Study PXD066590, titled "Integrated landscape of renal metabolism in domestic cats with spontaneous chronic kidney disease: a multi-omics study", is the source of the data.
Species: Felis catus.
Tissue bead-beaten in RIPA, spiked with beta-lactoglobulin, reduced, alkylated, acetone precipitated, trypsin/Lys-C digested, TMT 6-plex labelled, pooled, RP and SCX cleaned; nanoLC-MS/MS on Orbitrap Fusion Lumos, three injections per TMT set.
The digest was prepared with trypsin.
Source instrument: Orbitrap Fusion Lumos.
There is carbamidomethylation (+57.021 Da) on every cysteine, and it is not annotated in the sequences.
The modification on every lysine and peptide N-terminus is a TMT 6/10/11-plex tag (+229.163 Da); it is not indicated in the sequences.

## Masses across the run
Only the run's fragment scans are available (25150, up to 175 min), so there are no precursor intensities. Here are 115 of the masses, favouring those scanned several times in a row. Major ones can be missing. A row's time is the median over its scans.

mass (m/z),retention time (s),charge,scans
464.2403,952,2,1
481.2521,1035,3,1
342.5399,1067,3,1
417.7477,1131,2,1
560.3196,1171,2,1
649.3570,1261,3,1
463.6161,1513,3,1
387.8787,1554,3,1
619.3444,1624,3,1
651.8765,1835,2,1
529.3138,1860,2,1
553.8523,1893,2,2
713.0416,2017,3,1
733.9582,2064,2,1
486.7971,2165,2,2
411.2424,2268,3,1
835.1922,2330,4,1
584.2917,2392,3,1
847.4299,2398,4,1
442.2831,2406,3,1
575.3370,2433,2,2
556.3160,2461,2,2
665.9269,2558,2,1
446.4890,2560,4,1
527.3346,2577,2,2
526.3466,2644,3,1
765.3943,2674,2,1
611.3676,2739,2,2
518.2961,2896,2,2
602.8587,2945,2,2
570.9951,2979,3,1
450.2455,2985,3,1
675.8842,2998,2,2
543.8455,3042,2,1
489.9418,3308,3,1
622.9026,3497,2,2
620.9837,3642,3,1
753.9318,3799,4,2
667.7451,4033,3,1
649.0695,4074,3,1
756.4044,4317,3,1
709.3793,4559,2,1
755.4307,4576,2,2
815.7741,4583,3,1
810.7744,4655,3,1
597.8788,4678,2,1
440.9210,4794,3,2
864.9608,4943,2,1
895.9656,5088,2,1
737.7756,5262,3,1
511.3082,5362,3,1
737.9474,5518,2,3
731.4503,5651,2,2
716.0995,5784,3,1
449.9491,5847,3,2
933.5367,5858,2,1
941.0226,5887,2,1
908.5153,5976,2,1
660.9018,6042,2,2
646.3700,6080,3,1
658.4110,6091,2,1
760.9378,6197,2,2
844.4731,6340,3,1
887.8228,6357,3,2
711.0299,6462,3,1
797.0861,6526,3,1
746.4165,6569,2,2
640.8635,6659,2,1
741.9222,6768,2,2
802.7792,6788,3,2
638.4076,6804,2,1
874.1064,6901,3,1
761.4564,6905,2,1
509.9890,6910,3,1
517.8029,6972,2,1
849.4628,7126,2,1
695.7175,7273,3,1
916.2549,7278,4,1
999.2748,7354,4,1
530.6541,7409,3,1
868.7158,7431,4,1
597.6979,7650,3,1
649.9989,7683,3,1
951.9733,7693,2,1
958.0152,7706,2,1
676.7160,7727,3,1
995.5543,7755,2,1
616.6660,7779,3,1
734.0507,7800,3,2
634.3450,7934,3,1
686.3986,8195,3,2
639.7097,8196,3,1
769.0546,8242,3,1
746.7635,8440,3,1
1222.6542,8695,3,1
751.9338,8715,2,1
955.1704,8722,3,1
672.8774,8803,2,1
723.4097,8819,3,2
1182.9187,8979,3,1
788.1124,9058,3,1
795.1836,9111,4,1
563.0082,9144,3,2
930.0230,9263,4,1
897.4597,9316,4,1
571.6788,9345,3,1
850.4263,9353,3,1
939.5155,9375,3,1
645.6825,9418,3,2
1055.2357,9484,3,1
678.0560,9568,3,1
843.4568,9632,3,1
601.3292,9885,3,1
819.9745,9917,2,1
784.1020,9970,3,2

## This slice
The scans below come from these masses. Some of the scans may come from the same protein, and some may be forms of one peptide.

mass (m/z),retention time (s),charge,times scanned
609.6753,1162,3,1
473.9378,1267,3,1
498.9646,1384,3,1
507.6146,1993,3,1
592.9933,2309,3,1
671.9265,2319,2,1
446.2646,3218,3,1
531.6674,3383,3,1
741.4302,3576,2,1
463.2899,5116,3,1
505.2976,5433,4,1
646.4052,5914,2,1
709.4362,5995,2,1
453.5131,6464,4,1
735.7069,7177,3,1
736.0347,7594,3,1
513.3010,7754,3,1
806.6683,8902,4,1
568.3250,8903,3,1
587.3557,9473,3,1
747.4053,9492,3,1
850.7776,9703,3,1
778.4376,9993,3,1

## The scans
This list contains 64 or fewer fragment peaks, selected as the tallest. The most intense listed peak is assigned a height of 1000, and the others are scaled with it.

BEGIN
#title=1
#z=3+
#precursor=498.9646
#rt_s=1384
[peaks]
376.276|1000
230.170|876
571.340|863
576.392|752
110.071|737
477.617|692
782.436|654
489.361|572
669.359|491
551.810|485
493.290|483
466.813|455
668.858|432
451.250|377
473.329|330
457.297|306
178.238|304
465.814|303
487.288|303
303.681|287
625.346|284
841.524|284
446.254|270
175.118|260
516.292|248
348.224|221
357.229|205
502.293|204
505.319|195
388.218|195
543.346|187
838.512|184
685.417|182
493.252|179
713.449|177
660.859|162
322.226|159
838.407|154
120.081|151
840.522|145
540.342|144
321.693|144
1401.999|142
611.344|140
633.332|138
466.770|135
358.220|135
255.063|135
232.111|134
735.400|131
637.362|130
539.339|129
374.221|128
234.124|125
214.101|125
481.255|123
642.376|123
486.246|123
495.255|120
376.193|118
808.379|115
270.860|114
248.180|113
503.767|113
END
Peptide matches:
#1 INNPNHSIK (prob. 0.99)
Source protein: Armadillo repeat-containing domain-containing protein (LYPLA2, A0ABI7XXY3)
Assignments: 376.276 is y1; 230.170 is cleaved tag; 571.340 is b3; 576.392 is y3; 110.071 is imm. H; 782.436 is b5; 489.361 is y2; 493.290 is precursor-NH3³⁺; 451.250 is b6-H2O²⁺; 457.297 is b2; 348.224 is y4-H2O²⁺; 357.229 is y4²⁺; 543.346 is a3; 713.449 is y4; 495.255 is b7-NH3²⁺; 503.767 is b7²⁺

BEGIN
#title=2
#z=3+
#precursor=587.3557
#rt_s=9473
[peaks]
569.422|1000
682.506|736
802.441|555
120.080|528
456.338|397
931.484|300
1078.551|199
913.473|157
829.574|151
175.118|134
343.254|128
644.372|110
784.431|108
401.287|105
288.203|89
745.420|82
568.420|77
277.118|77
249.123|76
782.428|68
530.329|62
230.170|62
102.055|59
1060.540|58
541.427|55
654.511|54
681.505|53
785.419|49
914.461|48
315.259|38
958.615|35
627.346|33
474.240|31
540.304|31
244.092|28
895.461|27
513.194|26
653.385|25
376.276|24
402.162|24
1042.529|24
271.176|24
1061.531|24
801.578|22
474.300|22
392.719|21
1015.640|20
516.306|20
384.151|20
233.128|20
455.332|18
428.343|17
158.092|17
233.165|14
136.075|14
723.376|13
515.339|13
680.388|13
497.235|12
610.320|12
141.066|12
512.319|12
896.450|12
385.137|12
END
Peptide matches:
#1 ILLIFEGTNEILR (prob. 0.99)
Source protein: Acyl-CoA dehydrogenase family member 9 (ACAD9, A0ABI7WV79)
Assignments: 569.422 is b3; 682.506 is b4; 802.441 is y7; 120.080 is imm. F; 456.338 is b2; 931.484 is y8; 1078.551 is y9; 913.473 is y8-H2O; 829.574 is b5; 175.118 is y1; 343.254 is b1; 644.372 is y5; 784.431 is y7-H2O; 401.287 is y3; 288.203 is y2; 745.420 is y6; 277.118 is internal-FE; 249.123 is internal-FE-CO; 530.329 is y4; 230.170 is cleaved tag; 102.055 is imm. E; 1060.540 is y9-H2O; 541.427 is a3; 654.511 is a4; 785.419 is y7-NH3; 914.461 is y8-NH3; 315.259 is a1; 958.615 is b6; 627.346 is y5-NH3; 244.092 is internal-NE; 402.162 is internal-EGTN; 271.176 is y2-NH3; 1061.531 is y9-NH3; 801.578 is a5; 392.719 is y7-H2O²⁺; 1015.640 is b7; 428.343 is a2; 158.092 is y1-NH3; 512.319 is y4-H2O

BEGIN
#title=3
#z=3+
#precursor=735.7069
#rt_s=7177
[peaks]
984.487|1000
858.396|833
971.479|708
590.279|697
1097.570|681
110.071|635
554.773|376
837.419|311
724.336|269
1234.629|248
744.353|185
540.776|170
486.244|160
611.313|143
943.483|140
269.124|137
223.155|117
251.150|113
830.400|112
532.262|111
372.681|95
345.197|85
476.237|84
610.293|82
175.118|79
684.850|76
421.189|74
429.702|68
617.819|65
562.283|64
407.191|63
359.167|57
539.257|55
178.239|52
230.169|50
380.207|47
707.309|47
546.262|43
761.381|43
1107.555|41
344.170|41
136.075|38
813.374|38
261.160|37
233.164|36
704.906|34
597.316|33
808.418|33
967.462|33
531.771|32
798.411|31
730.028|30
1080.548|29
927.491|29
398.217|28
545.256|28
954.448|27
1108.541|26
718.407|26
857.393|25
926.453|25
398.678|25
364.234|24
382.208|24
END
Peptide matches:
#1 DMNPGNLHLFINAYNSR (prob. 0.99)
Source protein: N-myc downstream-regulated gene 1 protein (NDRG1, A0ABI7WCY6)
Assignments: 984.487 is y8; 858.396 is b6; 971.479 is b7; 590.279 is b3; 1097.570 is y9; 110.071 is imm. H; 554.773 is b8²⁺; 837.419 is y7; 724.336 is y6; 1234.629 is y10; 744.353 is b5; 540.776 is y9-NH3²⁺; 611.313 is b9²⁺; 943.483 is a7; 269.124 is internal-NPG; 223.155 is internal-LH-CO; 251.150 is internal-LH; 830.400 is a6; 345.197 is b1; 476.237 is b2; 610.293 is y5; 175.118 is y1; 684.850 is b10²⁺; 617.819 is y10²⁺; 562.283 is a3; 359.167 is y3-NH3; 539.257 is y4; 230.169 is cleaved tag; 707.309 is y6-NH3; 546.262 is b8-NH3²⁺; 136.075 is imm. Y; 261.160 is internal-LF; 233.164 is internal-LF-CO; 808.418 is y14²⁺; 967.462 is y8-NH3; 798.411 is b12²⁺; 730.028 is precursor-NH3³⁺; 1080.548 is y9-NH3; 398.217 is internal-HLF; 954.448 is b7-NH3; 1108.541 is b8; 364.234 is internal-LHL; 382.208 is internal-PGNL

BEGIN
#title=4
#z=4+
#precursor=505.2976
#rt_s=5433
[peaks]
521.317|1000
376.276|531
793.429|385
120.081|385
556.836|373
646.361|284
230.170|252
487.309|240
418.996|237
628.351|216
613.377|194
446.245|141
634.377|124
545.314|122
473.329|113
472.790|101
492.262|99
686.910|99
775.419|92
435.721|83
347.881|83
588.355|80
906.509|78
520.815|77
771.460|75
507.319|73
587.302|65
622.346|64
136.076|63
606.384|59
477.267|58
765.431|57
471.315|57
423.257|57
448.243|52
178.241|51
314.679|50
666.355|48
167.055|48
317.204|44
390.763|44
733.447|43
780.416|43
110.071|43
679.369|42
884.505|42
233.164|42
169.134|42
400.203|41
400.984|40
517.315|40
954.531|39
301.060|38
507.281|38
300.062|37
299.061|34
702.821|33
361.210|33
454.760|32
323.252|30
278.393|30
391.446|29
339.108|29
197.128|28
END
Peptide matches:
#1 SEVTFLAPVTRPDK (prob. 0.99)
Source protein: Fumarylacetoacetase-like C-terminal domain-containing protein (FAHD2A, A0ABI7Y0I2)
Assignments: 521.317 is y7²⁺; 376.276 is y1; 793.429 is b5; 120.081 is imm. F; 556.836 is y8²⁺; 646.361 is b4; 230.170 is cleaved tag; 628.351 is b4-H2O; 613.377 is y9²⁺; 446.245 is b2; 545.314 is b3; 472.790 is y6²⁺; 686.910 is y10²⁺; 775.419 is b5-H2O; 347.881 is y7³⁺; 588.355 is y3; 906.509 is b6; 765.431 is a5; 423.257 is y5²⁺; 666.355 is internal-PVTRPD; 317.204 is b1; 169.134 is internal-PV-CO; 517.315 is a3; 197.128 is internal-PV

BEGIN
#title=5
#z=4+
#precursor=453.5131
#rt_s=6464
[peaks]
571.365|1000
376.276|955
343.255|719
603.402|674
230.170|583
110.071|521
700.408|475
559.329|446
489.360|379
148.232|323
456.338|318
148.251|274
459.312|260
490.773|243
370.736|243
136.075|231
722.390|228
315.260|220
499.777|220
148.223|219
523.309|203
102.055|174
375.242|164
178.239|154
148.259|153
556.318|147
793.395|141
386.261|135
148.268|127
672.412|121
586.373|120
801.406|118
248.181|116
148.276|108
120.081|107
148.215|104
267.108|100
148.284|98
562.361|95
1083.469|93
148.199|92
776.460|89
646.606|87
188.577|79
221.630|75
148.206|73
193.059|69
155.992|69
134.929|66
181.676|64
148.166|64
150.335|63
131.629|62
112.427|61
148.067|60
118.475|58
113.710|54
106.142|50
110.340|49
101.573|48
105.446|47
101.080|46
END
Peptide matches:
#1 ILDEIEEHNIK (prob. 0.99)
Source protein: Septin (SEPTIN2, A0ABI7XG04)
Assignments: 571.365 is b3; 376.276 is y1; 343.255 is b1; 603.402 is y3; 230.170 is cleaved tag; 110.071 is imm. H; 700.408 is b4; 489.360 is y2; 456.338 is b2; 490.773 is y6-H2O²⁺; 370.736 is y4²⁺; 315.260 is a1; 499.777 is y6²⁺; 102.055 is imm. E; 556.318 is y7²⁺; 672.412 is a4; 586.373 is y3-NH3; 267.108 is internal-EH

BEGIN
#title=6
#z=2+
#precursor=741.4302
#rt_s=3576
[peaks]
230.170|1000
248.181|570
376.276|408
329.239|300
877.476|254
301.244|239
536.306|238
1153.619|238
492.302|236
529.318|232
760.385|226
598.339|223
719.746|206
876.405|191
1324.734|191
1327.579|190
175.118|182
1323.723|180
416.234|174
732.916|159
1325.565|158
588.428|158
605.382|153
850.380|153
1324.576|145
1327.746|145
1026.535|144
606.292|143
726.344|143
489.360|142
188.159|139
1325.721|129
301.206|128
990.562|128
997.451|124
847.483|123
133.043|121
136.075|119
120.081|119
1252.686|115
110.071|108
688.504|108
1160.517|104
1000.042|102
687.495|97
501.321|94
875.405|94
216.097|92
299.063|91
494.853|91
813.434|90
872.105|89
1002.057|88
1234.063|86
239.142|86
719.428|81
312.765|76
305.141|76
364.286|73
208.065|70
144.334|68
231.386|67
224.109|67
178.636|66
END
Peptide matches:
#1 VYINQVCK (prob. 0.99)
Source protein: Armadillo repeat-containing domain-containing protein (LYPLA2, A0ABI7XXY3)
Assignments: 230.170 is cleaved tag; 376.276 is y1; 329.239 is b1; 877.476 is y5; 301.244 is a1; 536.306 is y2; 1153.619 is y7; 492.302 is b2; 732.916 is precursor-NH3²⁺; 605.382 is b3; 990.562 is y6; 847.483 is b5; 133.043 is imm. C(cam); 136.075 is imm. Y; 719.428 is b4

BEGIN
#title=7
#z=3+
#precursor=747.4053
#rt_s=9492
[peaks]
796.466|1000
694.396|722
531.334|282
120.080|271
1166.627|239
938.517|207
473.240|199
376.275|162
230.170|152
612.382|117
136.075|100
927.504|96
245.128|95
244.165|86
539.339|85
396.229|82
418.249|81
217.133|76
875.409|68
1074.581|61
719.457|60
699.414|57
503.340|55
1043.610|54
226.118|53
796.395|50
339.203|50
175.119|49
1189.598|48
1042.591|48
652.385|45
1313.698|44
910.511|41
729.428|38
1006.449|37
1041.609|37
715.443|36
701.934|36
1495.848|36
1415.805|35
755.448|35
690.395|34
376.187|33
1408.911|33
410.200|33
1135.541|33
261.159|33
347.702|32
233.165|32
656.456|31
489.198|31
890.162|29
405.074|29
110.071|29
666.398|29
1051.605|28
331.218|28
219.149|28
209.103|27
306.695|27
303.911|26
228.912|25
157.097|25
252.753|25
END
Peptide matches:
#1 TSIYPFLDFMPSPQLVR (prob. 0.99)
Source protein: Biotinidase (BTD, A0ABI7ZYL9)
Assignments: 796.466 is y7; 694.396 is b4; 531.334 is b3; 120.080 is imm. F; 1166.627 is b8; 938.517 is b6; 473.240 is internal-PFLD; 230.170 is cleaved tag; 612.382 is y5; 136.075 is imm. Y; 927.504 is y8; 245.128 is internal-PF; 418.249 is b2; 217.133 is internal-PF-CO; 1074.581 is y9; 699.414 is y6; 503.340 is a3; 226.118 is internal-PQ; 339.203 is internal-PQL; 175.119 is y1; 1189.598 is y10; 1313.698 is b9; 376.187 is internal-FLD; 410.200 is internal-PSPQ; 261.159 is internal-FL; 233.165 is internal-FL-CO; 666.398 is a4; 1051.605 is b7; 331.218 is b1; 306.695 is y5²⁺

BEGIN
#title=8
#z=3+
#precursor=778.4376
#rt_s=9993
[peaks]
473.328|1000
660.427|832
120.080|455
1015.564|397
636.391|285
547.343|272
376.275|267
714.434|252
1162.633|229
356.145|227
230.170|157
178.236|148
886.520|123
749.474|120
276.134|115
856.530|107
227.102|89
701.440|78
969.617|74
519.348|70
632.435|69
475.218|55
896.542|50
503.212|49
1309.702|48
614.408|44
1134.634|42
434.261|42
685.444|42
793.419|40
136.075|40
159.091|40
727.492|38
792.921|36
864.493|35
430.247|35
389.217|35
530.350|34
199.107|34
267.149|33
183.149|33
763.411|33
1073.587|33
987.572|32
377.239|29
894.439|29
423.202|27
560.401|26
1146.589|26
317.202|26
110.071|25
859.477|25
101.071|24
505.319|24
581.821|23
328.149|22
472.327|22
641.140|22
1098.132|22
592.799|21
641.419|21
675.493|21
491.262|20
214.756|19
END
Peptide matches:
#1 FGLIPEEFFQFLYPK (prob. 0.99)
Source protein: ATP synthase subunit b (ATP5PB, A0ABI7Z181)
Assignments: 473.328 is y2; 660.427 is b4; 120.080 is imm. F; 1015.564 is b7; 636.391 is y3; 547.343 is b3; 376.275 is y1; 1162.633 is b8; 356.145 is internal-PEE; 230.170 is cleaved tag; 886.520 is b6; 749.474 is y4; 276.134 is internal-FQ; 227.102 is internal-PE; 519.348 is a3; 632.435 is a4; 896.542 is y5; 503.212 is internal-PEEF; 1309.702 is b9; 1134.634 is a8; 434.261 is b2; 136.075 is imm. Y; 389.217 is internal-QFL; 199.107 is internal-PE-CO; 987.572 is a7; 377.239 is b1; 423.202 is internal-FFQ; 101.071 is imm. Q

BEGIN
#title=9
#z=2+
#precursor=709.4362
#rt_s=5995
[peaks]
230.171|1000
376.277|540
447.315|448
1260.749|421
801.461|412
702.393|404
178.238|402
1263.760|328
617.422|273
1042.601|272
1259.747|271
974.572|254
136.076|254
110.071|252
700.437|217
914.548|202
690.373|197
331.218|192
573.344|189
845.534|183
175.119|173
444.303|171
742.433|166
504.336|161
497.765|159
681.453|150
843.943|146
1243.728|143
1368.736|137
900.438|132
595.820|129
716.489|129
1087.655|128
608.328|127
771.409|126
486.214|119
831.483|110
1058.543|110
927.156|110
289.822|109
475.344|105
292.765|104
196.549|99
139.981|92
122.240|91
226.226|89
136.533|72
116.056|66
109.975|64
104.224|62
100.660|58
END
Peptide matches:
#1 TIEEVLQK (prob. 0.99)
Source protein: Pitrilysin metalloproteinase 1 (PITRM1, A0ABI7Z466)
Assignments: 230.171 is cleaved tag; 376.277 is y1; 801.461 is b5; 702.393 is b4; 617.422 is y3; 1042.601 is b7; 974.572 is y6; 700.437 is precursor-H2O²⁺; 914.548 is b6; 331.218 is b1; 573.344 is b3; 845.534 is y5; 444.303 is b2; 504.336 is y2; 716.489 is y4; 1087.655 is y7

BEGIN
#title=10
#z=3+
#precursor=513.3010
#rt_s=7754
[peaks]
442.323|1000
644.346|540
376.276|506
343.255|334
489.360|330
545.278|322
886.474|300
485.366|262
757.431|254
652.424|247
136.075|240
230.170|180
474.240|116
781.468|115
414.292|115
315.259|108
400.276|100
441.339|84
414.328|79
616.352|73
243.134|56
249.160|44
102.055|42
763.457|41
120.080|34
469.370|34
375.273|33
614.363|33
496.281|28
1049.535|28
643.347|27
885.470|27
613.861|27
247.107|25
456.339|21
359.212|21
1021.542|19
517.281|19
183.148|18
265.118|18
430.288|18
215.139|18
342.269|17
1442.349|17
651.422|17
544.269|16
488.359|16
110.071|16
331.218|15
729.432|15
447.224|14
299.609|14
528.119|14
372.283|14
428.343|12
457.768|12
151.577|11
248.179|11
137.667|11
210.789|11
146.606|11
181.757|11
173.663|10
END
Peptide matches:
#1 EDAVLEYLK (prob. 0.99)
Source protein: FERM domain-containing protein (MSN, A0ABI7X2K5)
Assignments: 644.346 is b4; 376.276 is y1; 489.360 is y2; 545.278 is b3; 886.474 is b6; 757.431 is b5; 652.424 is y3; 136.075 is imm. Y; 230.170 is cleaved tag; 474.240 is b2; 781.468 is y4; 616.352 is a4; 243.134 is internal-LE; 102.055 is imm. E; 763.457 is y4-H2O; 1049.535 is b7; 359.212 is b1; 1021.542 is a7; 517.281 is a3; 215.139 is internal-LE-CO; 331.218 is a1; 729.432 is a5

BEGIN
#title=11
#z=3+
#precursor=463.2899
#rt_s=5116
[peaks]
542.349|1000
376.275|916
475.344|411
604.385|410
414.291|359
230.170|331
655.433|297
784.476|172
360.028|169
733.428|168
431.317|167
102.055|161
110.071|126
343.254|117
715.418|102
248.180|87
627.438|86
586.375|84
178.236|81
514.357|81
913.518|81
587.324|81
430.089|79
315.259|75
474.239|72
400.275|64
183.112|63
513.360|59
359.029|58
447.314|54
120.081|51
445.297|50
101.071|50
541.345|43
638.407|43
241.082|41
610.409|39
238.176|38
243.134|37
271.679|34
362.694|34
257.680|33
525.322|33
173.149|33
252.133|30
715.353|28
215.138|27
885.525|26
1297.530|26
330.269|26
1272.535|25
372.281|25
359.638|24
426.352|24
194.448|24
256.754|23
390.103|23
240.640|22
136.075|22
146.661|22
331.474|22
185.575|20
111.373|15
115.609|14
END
Peptide matches:
#1 IAQLEEVK (prob. 0.99)
Source protein: ATP synthase subunit b (ATP5PB, A0ABI7Z181)
Assignments: 542.349 is b3; 376.275 is y1; 475.344 is y2; 604.385 is y3; 414.291 is b2; 230.170 is cleaved tag; 655.433 is b4; 784.476 is b5; 733.428 is y4; 102.055 is imm. E; 343.254 is b1; 715.418 is y4-H2O; 627.438 is a4; 586.375 is y3-H2O; 514.357 is a3; 913.518 is b6; 315.259 is a1; 101.071 is imm. Q; 638.407 is b4-NH3; 238.176 is y2²⁺; 243.134 is internal-LE; 525.322 is b3-NH3; 215.138 is internal-LE-CO; 885.525 is a6

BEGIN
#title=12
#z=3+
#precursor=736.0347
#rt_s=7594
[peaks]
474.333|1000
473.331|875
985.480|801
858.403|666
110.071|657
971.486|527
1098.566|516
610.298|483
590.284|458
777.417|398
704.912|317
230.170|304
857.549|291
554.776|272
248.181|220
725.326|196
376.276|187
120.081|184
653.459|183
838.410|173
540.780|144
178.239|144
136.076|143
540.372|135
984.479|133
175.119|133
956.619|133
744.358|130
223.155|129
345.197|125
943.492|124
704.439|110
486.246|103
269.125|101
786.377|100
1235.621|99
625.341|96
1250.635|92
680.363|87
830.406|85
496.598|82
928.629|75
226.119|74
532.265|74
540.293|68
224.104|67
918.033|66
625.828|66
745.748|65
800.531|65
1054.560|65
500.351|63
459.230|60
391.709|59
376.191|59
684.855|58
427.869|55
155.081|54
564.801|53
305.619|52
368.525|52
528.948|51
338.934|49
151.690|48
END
Against scan 3, the neutral mass is about 0.98 Da heavier. The peaks in common include scan 3's b3, b5, b6, b7, b8²⁺, b10²⁺, y1 and y5. Moved by the same mass: that scan's y6 to 725.326, y7 to 838.410, y8 to 985.480, y9 to 1098.566, y10 to 1235.621.
Peptide matches:
#1 DMNPGNLHLFIN(deam)AYNSR (prob. 0.99)
Source protein: N-myc downstream-regulated gene 1 protein (NDRG1, A0ABI7WCY6)
Assignments: 985.480 is y8; 858.403 is b6; 110.071 is imm. H; 971.486 is b7; 1098.566 is y9; 610.298 is y5; 590.284 is b3; 230.170 is cleaved tag; 554.776 is b8²⁺; 725.326 is y6; 120.081 is imm. F; 838.410 is y7; 540.780 is y9-H2O²⁺; 136.076 is imm. Y; 175.119 is y1; 744.358 is b5; 345.197 is b1; 943.492 is a7; 269.125 is internal-NPG; 1235.621 is y10; 830.406 is a6; 376.191 is internal-FIN(deam); 684.855 is b10²⁺; 155.081 is internal-PG

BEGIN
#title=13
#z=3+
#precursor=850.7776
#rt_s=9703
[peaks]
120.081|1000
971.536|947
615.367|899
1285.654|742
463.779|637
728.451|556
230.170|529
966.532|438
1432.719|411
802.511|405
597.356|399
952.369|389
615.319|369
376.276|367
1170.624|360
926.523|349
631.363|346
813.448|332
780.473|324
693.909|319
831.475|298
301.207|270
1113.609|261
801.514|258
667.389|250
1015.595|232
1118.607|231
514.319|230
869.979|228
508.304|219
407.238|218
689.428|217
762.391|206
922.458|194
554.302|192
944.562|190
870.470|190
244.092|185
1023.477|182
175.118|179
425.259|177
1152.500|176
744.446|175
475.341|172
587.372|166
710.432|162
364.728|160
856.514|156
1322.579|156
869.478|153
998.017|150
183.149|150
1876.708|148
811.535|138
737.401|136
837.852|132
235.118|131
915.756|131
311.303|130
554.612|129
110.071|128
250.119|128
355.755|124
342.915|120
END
Peptide matches:
#1 AVGGTLQDFFN(deam)GFDALLEHIR (prob. 0.90)
Source protein: guanylate cyclase (GUCY1A2, A0ABI7XTN8)
Assignments: 120.081 is imm. F; 971.536 is b8; 615.367 is b5; 1285.654 is y11; 728.451 is b6; 230.170 is cleaved tag; 966.532 is y8; 1432.719 is y12; 597.356 is b5-H2O; 1170.624 is y10; 780.473 is y6; 301.207 is b1; 1113.609 is y9; 667.389 is y5; 1118.607 is b9; 514.319 is b4; 554.302 is y4; 244.092 is internal-QD; 175.118 is y1; 425.259 is y3; 587.372 is a5; 710.432 is b6-H2O; 856.514 is b7; 110.071 is imm. H

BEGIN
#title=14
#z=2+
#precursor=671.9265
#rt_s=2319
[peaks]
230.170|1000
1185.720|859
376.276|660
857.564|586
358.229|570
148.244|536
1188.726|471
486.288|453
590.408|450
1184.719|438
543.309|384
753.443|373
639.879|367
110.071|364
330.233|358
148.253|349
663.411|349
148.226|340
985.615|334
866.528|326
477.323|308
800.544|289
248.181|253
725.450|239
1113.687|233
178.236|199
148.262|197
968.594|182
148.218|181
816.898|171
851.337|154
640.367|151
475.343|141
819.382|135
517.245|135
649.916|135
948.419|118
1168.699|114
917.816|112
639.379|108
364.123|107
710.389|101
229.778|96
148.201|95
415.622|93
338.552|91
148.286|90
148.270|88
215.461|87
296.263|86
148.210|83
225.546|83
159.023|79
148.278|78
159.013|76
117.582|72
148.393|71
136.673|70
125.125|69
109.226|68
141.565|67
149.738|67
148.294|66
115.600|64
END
Peptide matches:
#1 QQGPILTK (prob. 0.99)
Source protein: Interleukin enhancer binding factor 3 (ILF3, A0ABI7Y6I6)
Assignments: 230.170 is cleaved tag; 376.276 is y1; 857.564 is y6; 358.229 is b1; 486.288 is b2; 590.408 is y3; 543.309 is b3; 753.443 is b5; 330.233 is a1; 663.411 is precursor-NH3²⁺; 985.615 is y7; 866.528 is b6; 477.323 is y2; 800.544 is y5; 725.450 is a5; 968.594 is y7-NH3; 640.367 is b4

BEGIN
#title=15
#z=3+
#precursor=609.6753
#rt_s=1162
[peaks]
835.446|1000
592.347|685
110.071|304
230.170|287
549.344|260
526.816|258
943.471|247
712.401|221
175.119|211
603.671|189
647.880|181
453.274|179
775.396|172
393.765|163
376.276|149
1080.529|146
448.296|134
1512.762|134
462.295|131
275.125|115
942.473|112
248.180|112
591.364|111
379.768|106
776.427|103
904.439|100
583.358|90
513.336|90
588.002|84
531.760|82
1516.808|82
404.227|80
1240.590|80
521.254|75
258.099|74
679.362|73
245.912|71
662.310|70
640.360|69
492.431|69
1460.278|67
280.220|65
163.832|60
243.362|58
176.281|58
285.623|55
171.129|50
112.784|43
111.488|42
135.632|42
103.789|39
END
Peptide matches:
#1 KAQHELEEQTR (prob. 0.99)
Source protein: FERM domain-containing protein (MSN, A0ABI7X2K5)
Assignments: 110.071 is imm. H; 230.170 is cleaved tag; 526.816 is b5²⁺; 712.401 is b8²⁺; 175.119 is y1; 603.671 is precursor-H2O³⁺; 647.880 is b7²⁺; 775.396 is y6; 393.765 is b3²⁺; 462.295 is b4²⁺; 776.427 is b9²⁺; 904.439 is y7; 583.358 is b6²⁺; 404.227 is y3; 1240.590 is y10; 521.254 is y8²⁺; 662.310 is y5

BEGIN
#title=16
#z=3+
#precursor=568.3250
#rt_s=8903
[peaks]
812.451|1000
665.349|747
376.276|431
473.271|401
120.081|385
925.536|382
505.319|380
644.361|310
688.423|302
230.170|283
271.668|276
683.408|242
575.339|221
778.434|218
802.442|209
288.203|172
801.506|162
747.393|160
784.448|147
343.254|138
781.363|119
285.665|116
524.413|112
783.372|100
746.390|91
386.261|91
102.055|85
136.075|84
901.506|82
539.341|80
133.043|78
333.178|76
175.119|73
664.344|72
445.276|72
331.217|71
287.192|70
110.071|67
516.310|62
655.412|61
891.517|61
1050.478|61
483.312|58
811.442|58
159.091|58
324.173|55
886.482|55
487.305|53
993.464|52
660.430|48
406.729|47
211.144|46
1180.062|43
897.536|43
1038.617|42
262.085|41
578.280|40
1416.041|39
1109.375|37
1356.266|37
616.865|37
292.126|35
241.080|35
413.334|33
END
Peptide matches:
#1 GWPLELLCEK (prob. 0.80)
#2 GWPLELICEK (prob. 0.15)
Source protein: Interleukin enhancer binding factor 3 (ILF3, A0ABI7Y6I6)
Assignments, taking the likeliest candidate: 812.451 is b5; 665.349 is y3; 376.276 is y1; 473.271 is b2; 925.536 is b6; 505.319 is y2; 230.170 is cleaved tag; 683.408 is b4; 778.434 is y4; 102.055 is imm. E; 133.043 is imm. C(cam); 333.178 is y3²⁺; 445.276 is a2; 287.192 is b1; 655.412 is a4; 891.517 is y5; 159.091 is imm. W; 324.173 is y3-H2O²⁺; 487.305 is y2-H2O; 211.144 is internal-PL; 897.536 is a6; 1038.617 is b7

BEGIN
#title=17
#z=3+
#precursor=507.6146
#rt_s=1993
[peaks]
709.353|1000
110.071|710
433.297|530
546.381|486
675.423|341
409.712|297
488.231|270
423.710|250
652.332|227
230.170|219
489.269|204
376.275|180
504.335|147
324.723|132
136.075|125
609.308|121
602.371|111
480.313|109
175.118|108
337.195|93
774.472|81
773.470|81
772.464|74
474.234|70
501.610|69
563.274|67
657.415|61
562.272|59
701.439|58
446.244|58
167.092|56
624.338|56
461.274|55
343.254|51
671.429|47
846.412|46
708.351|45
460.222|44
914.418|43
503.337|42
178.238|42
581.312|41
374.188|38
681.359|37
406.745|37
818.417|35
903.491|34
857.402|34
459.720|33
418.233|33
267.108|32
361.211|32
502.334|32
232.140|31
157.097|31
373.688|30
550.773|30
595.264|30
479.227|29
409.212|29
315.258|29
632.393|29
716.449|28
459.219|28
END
Peptide matches:
#1 MGAYGHEIGK (prob. 0.99)
Source protein: Kynureninase (KYNU, A0ABI7Z8M7)
Assignments: 709.353 is b5; 110.071 is imm. H; 433.297 is y2; 546.381 is y3; 675.423 is y4; 488.231 is b7²⁺; 423.710 is b6²⁺; 652.332 is b4; 230.170 is cleaved tag; 489.269 is b3; 376.275 is y1; 136.075 is imm. Y; 501.610 is precursor-H2O³⁺; 657.415 is y4-H2O; 624.338 is a4; 461.274 is a3; 846.412 is b6; 681.359 is a5; 406.745 is y5²⁺; 818.417 is a6; 418.233 is b2; 267.108 is internal-HE; 361.211 is b1; 479.227 is b7-H2O²⁺

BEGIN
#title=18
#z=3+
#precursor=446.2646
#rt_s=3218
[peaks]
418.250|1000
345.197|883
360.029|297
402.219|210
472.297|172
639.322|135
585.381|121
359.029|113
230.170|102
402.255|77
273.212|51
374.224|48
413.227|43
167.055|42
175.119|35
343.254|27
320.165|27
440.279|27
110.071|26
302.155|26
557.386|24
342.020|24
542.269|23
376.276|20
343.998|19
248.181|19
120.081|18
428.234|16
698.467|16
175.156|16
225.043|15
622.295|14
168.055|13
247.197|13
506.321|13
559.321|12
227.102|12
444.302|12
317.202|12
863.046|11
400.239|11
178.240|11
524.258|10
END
Peptide matches:
#1 LELLPEHTR (prob. 0.99)
Source protein: Neutrophil cytosolic factor 2 (NCF2, A0ABI7WDA0)
Assignments: 472.297 is b2; 639.322 is y5; 585.381 is b3; 230.170 is cleaved tag; 413.227 is y3; 175.119 is y1; 343.254 is b1; 320.165 is y5²⁺; 110.071 is imm. H; 557.386 is a3; 542.269 is y4; 698.467 is b4; 622.295 is y5-NH3; 444.302 is a2; 524.258 is y4-H2O

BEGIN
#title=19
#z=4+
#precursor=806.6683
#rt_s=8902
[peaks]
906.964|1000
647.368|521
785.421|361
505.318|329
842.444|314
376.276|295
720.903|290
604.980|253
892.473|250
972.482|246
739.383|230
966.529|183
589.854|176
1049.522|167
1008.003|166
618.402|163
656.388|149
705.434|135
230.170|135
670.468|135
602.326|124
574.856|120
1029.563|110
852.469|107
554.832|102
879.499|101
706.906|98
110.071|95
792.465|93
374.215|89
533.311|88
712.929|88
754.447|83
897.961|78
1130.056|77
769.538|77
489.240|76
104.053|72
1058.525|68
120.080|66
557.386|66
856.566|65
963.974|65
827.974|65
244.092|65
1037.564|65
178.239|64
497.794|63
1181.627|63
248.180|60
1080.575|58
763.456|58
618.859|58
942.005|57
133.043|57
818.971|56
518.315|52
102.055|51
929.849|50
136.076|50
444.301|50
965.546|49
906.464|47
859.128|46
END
Peptide matches:
#1 TLLIVSHDQGFLDDVCTDIIHLDAQR (prob. 0.99)
Source protein: ABC transporter domain-containing protein (ABCF1, A0ABI7ZVV5)
Assignments: 647.368 is b10²⁺; 720.903 is b11²⁺; 892.473 is b14²⁺; 739.383 is y6; 230.170 is cleaved tag; 670.468 is b4; 602.326 is y5; 852.469 is y7; 554.832 is b8²⁺; 110.071 is imm. H; 374.215 is y3; 1130.056 is b18²⁺; 769.538 is b5; 489.240 is y4; 120.080 is imm. F; 557.386 is b3; 856.566 is b6; 1181.627 is y10; 1080.575 is y9; 618.859 is b9²⁺; 942.005 is b15²⁺; 133.043 is imm. C(cam); 444.301 is b2; 965.546 is y8

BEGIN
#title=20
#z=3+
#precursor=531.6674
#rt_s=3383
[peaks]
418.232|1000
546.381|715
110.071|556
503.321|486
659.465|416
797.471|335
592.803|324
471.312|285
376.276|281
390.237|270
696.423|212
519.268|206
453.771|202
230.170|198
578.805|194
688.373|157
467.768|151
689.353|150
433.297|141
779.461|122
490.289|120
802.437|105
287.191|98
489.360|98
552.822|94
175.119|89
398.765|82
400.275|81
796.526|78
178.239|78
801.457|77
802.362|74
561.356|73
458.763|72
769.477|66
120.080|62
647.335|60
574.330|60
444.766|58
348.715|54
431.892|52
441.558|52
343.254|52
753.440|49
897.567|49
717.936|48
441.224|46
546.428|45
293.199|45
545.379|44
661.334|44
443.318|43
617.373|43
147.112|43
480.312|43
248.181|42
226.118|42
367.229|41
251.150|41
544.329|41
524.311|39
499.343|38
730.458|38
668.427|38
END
Peptide matches:
#1 LGAPQTHLGLK (prob. 0.99)
Source protein: EF-hand domain family member D1 (A0ABI7YDQ4)
Assignments: 546.381 is y3; 110.071 is imm. H; 659.465 is y4; 797.471 is b6; 471.312 is b3; 376.276 is y1; 696.423 is b5; 230.170 is cleaved tag; 467.768 is b7²⁺; 779.461 is b6-H2O; 489.360 is y2; 552.822 is b9²⁺; 398.765 is y5²⁺; 400.275 is b2; 796.526 is y5; 458.763 is b7-H2O²⁺; 769.477 is a6; 343.254 is b1; 897.567 is y6; 443.318 is a3; 226.118 is internal-PQ; 251.150 is internal-HL; 524.311 is b8²⁺; 668.427 is a5

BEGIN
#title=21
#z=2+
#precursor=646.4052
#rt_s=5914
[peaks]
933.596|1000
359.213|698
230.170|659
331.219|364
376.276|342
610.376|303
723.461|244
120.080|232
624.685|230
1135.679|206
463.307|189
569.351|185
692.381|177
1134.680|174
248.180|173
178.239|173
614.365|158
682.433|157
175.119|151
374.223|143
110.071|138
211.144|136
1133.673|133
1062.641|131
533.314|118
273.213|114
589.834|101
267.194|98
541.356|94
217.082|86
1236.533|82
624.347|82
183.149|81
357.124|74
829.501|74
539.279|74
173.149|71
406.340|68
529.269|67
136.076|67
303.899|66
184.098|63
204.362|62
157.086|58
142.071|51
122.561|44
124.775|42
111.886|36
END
Peptide matches:
#1 EPIIFSK (prob. 0.98)
Source protein: Fumarylacetoacetase-like C-terminal domain-containing protein (FAHD2A, A0ABI7Y0I2)
Assignments: 933.596 is y6; 359.213 is b1; 230.170 is cleaved tag; 331.219 is a1; 376.276 is y1; 610.376 is y3; 723.461 is y4; 120.080 is imm. F; 463.307 is y2; 569.351 is b3; 682.433 is b4; 211.144 is internal-PI; 541.356 is a3; 183.149 is internal-PI-CO; 829.501 is b5

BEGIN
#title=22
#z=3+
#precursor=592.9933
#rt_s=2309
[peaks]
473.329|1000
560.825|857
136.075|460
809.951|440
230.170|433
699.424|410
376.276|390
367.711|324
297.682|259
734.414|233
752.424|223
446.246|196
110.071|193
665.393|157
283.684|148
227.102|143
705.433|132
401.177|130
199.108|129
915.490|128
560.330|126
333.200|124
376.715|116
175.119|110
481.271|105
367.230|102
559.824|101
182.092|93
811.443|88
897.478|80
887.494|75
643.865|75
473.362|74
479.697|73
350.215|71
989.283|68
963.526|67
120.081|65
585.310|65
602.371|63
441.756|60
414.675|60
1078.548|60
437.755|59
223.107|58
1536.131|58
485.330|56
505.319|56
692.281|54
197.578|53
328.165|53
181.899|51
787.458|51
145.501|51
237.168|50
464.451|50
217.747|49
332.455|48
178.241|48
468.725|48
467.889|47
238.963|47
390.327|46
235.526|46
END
Peptide matches:
#1 HNLASYYPEPK (prob. 0.99)
Source protein: Malic enzyme (ME3, A0ABI7YKI8)
Assignments: 473.329 is y2; 136.075 is imm. Y; 230.170 is cleaved tag; 699.424 is y4; 376.276 is y1; 367.711 is b5-H2O²⁺; 297.682 is b3²⁺; 734.414 is b5-H2O; 752.424 is b5; 110.071 is imm. H; 665.393 is b4; 227.102 is internal-PE; 199.108 is internal-PE-CO; 915.490 is b6; 333.200 is b4²⁺; 376.715 is b5²⁺; 481.271 is b2; 367.230 is b1; 897.478 is b6-H2O; 887.494 is a6; 350.215 is y4²⁺; 602.371 is y3; 1078.548 is b7; 237.168 is y2²⁺

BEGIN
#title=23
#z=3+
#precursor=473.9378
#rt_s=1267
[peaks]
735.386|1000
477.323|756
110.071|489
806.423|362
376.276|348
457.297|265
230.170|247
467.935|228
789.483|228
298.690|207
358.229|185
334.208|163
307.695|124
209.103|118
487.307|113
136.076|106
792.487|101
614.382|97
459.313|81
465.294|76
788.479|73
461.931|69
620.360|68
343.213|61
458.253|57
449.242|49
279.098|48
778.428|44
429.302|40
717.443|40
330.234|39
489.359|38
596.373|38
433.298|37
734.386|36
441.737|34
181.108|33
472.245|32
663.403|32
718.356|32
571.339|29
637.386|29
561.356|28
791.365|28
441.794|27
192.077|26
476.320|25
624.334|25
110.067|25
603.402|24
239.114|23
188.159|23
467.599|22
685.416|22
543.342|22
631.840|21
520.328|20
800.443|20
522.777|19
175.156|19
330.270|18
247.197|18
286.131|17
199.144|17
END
Peptide matches:
#1 QVYDAHTK (prob. 0.99)
Source protein: Caveolin-1 (CAV1, A0M8S7)
Assignments: 735.386 is b4; 477.323 is y2; 110.071 is imm. H; 806.423 is b5; 376.276 is y1; 457.297 is b2; 230.170 is cleaved tag; 467.935 is precursor-H2O³⁺; 298.690 is y3-H2O²⁺; 358.229 is b1; 334.208 is y4-H2O²⁺; 307.695 is y3²⁺; 209.103 is internal-AH; 136.076 is imm. Y; 614.382 is y3; 459.313 is y2-H2O; 620.360 is b3; 343.213 is y4²⁺; 279.098 is internal-YD; 778.428 is a5; 429.302 is a2; 330.234 is a1; 596.373 is y3-H2O; 181.108 is internal-AH-CO; 472.245 is b6²⁺; 718.356 is b4-NH3; 239.114 is internal-HT; 685.416 is y4; 800.443 is y5

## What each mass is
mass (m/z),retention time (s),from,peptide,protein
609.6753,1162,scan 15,KAQHELEEQTR,MSN
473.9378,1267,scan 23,QVYDAHTK,CAV1
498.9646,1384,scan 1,INNPNHSIK,LYPLA2
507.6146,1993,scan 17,MGAYGHEIGK,KYNU
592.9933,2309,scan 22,HNLASYYPEPK,ME3
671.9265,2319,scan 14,QQGPILTK,ILF3
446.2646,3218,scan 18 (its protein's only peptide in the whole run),LELLPEHTR,NCF2 (rests on one peptide)
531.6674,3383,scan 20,LGAPQTHLGLK,EF-hand domain family member D1 (A0ABI7YDQ4)
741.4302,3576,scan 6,VYINQVCK,LYPLA2
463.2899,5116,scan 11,IAQLEEVK,ATP5PB
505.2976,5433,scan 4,SEVTFLAPVTRPDK,FAHD2A
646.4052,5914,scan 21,EPIIFSK,FAHD2A
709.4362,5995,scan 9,TIEEVLQK,PITRM1
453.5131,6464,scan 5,ILDEIEEHNIK,SEPTIN2
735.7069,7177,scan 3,DMNPGNLHLFINAYNSR,NDRG1
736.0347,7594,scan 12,DMNPGNLHLFIN(deam)AYNSR,NDRG1
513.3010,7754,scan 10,EDAVLEYLK,MSN
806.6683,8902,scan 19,TLLIVSHDQGFLDDVCTDIIHLDAQR,ABCF1
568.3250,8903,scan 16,GWPLELLCEK (I or L uncertain),ILF3
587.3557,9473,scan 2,ILLIFEGTNEILR,ACAD9
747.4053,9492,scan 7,TSIYPFLDFMPSPQLVR,BTD
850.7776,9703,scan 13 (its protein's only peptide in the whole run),AVGGTLQDFFN(deam)GFDALLEHIR,GUCY1A2 (rests on one peptide)
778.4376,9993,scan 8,FGLIPEEFFQFLYPK,ATP5PB

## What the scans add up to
- Scans 1 and 6: 2 peptides of Armadillo repeat-containing domain-containing protein (LYPLA2, A0ABI7XXY3). These scans cover residues 112-120 and 142-149 of its 350 residues.
- Scans 4 and 21: 2 peptides of Fumarylacetoacetase-like C-terminal domain-containing protein (FAHD2A, A0ABI7Y0I2). These scans cover residues 98-111 and 133-139 of its 318 residues.
- Scans 8 and 11: 2 peptides of ATP synthase subunit b (ATP5PB, A0ABI7Z181). These scans cover residues 86-100 and 162-169 of its 286 residues.
- Scans 10 and 15: 2 peptides of FERM domain-containing protein (MSN, A0ABI7X2K5). These scans cover residues 261-269 and 436-446 of its 653 residues.
- Scans 14 and 16: 2 peptides of Interleukin enhancer binding factor 3 (ILF3, A0ABI7Y6I6). These scans cover residues 248-257 and 520-527 of its 706 residues.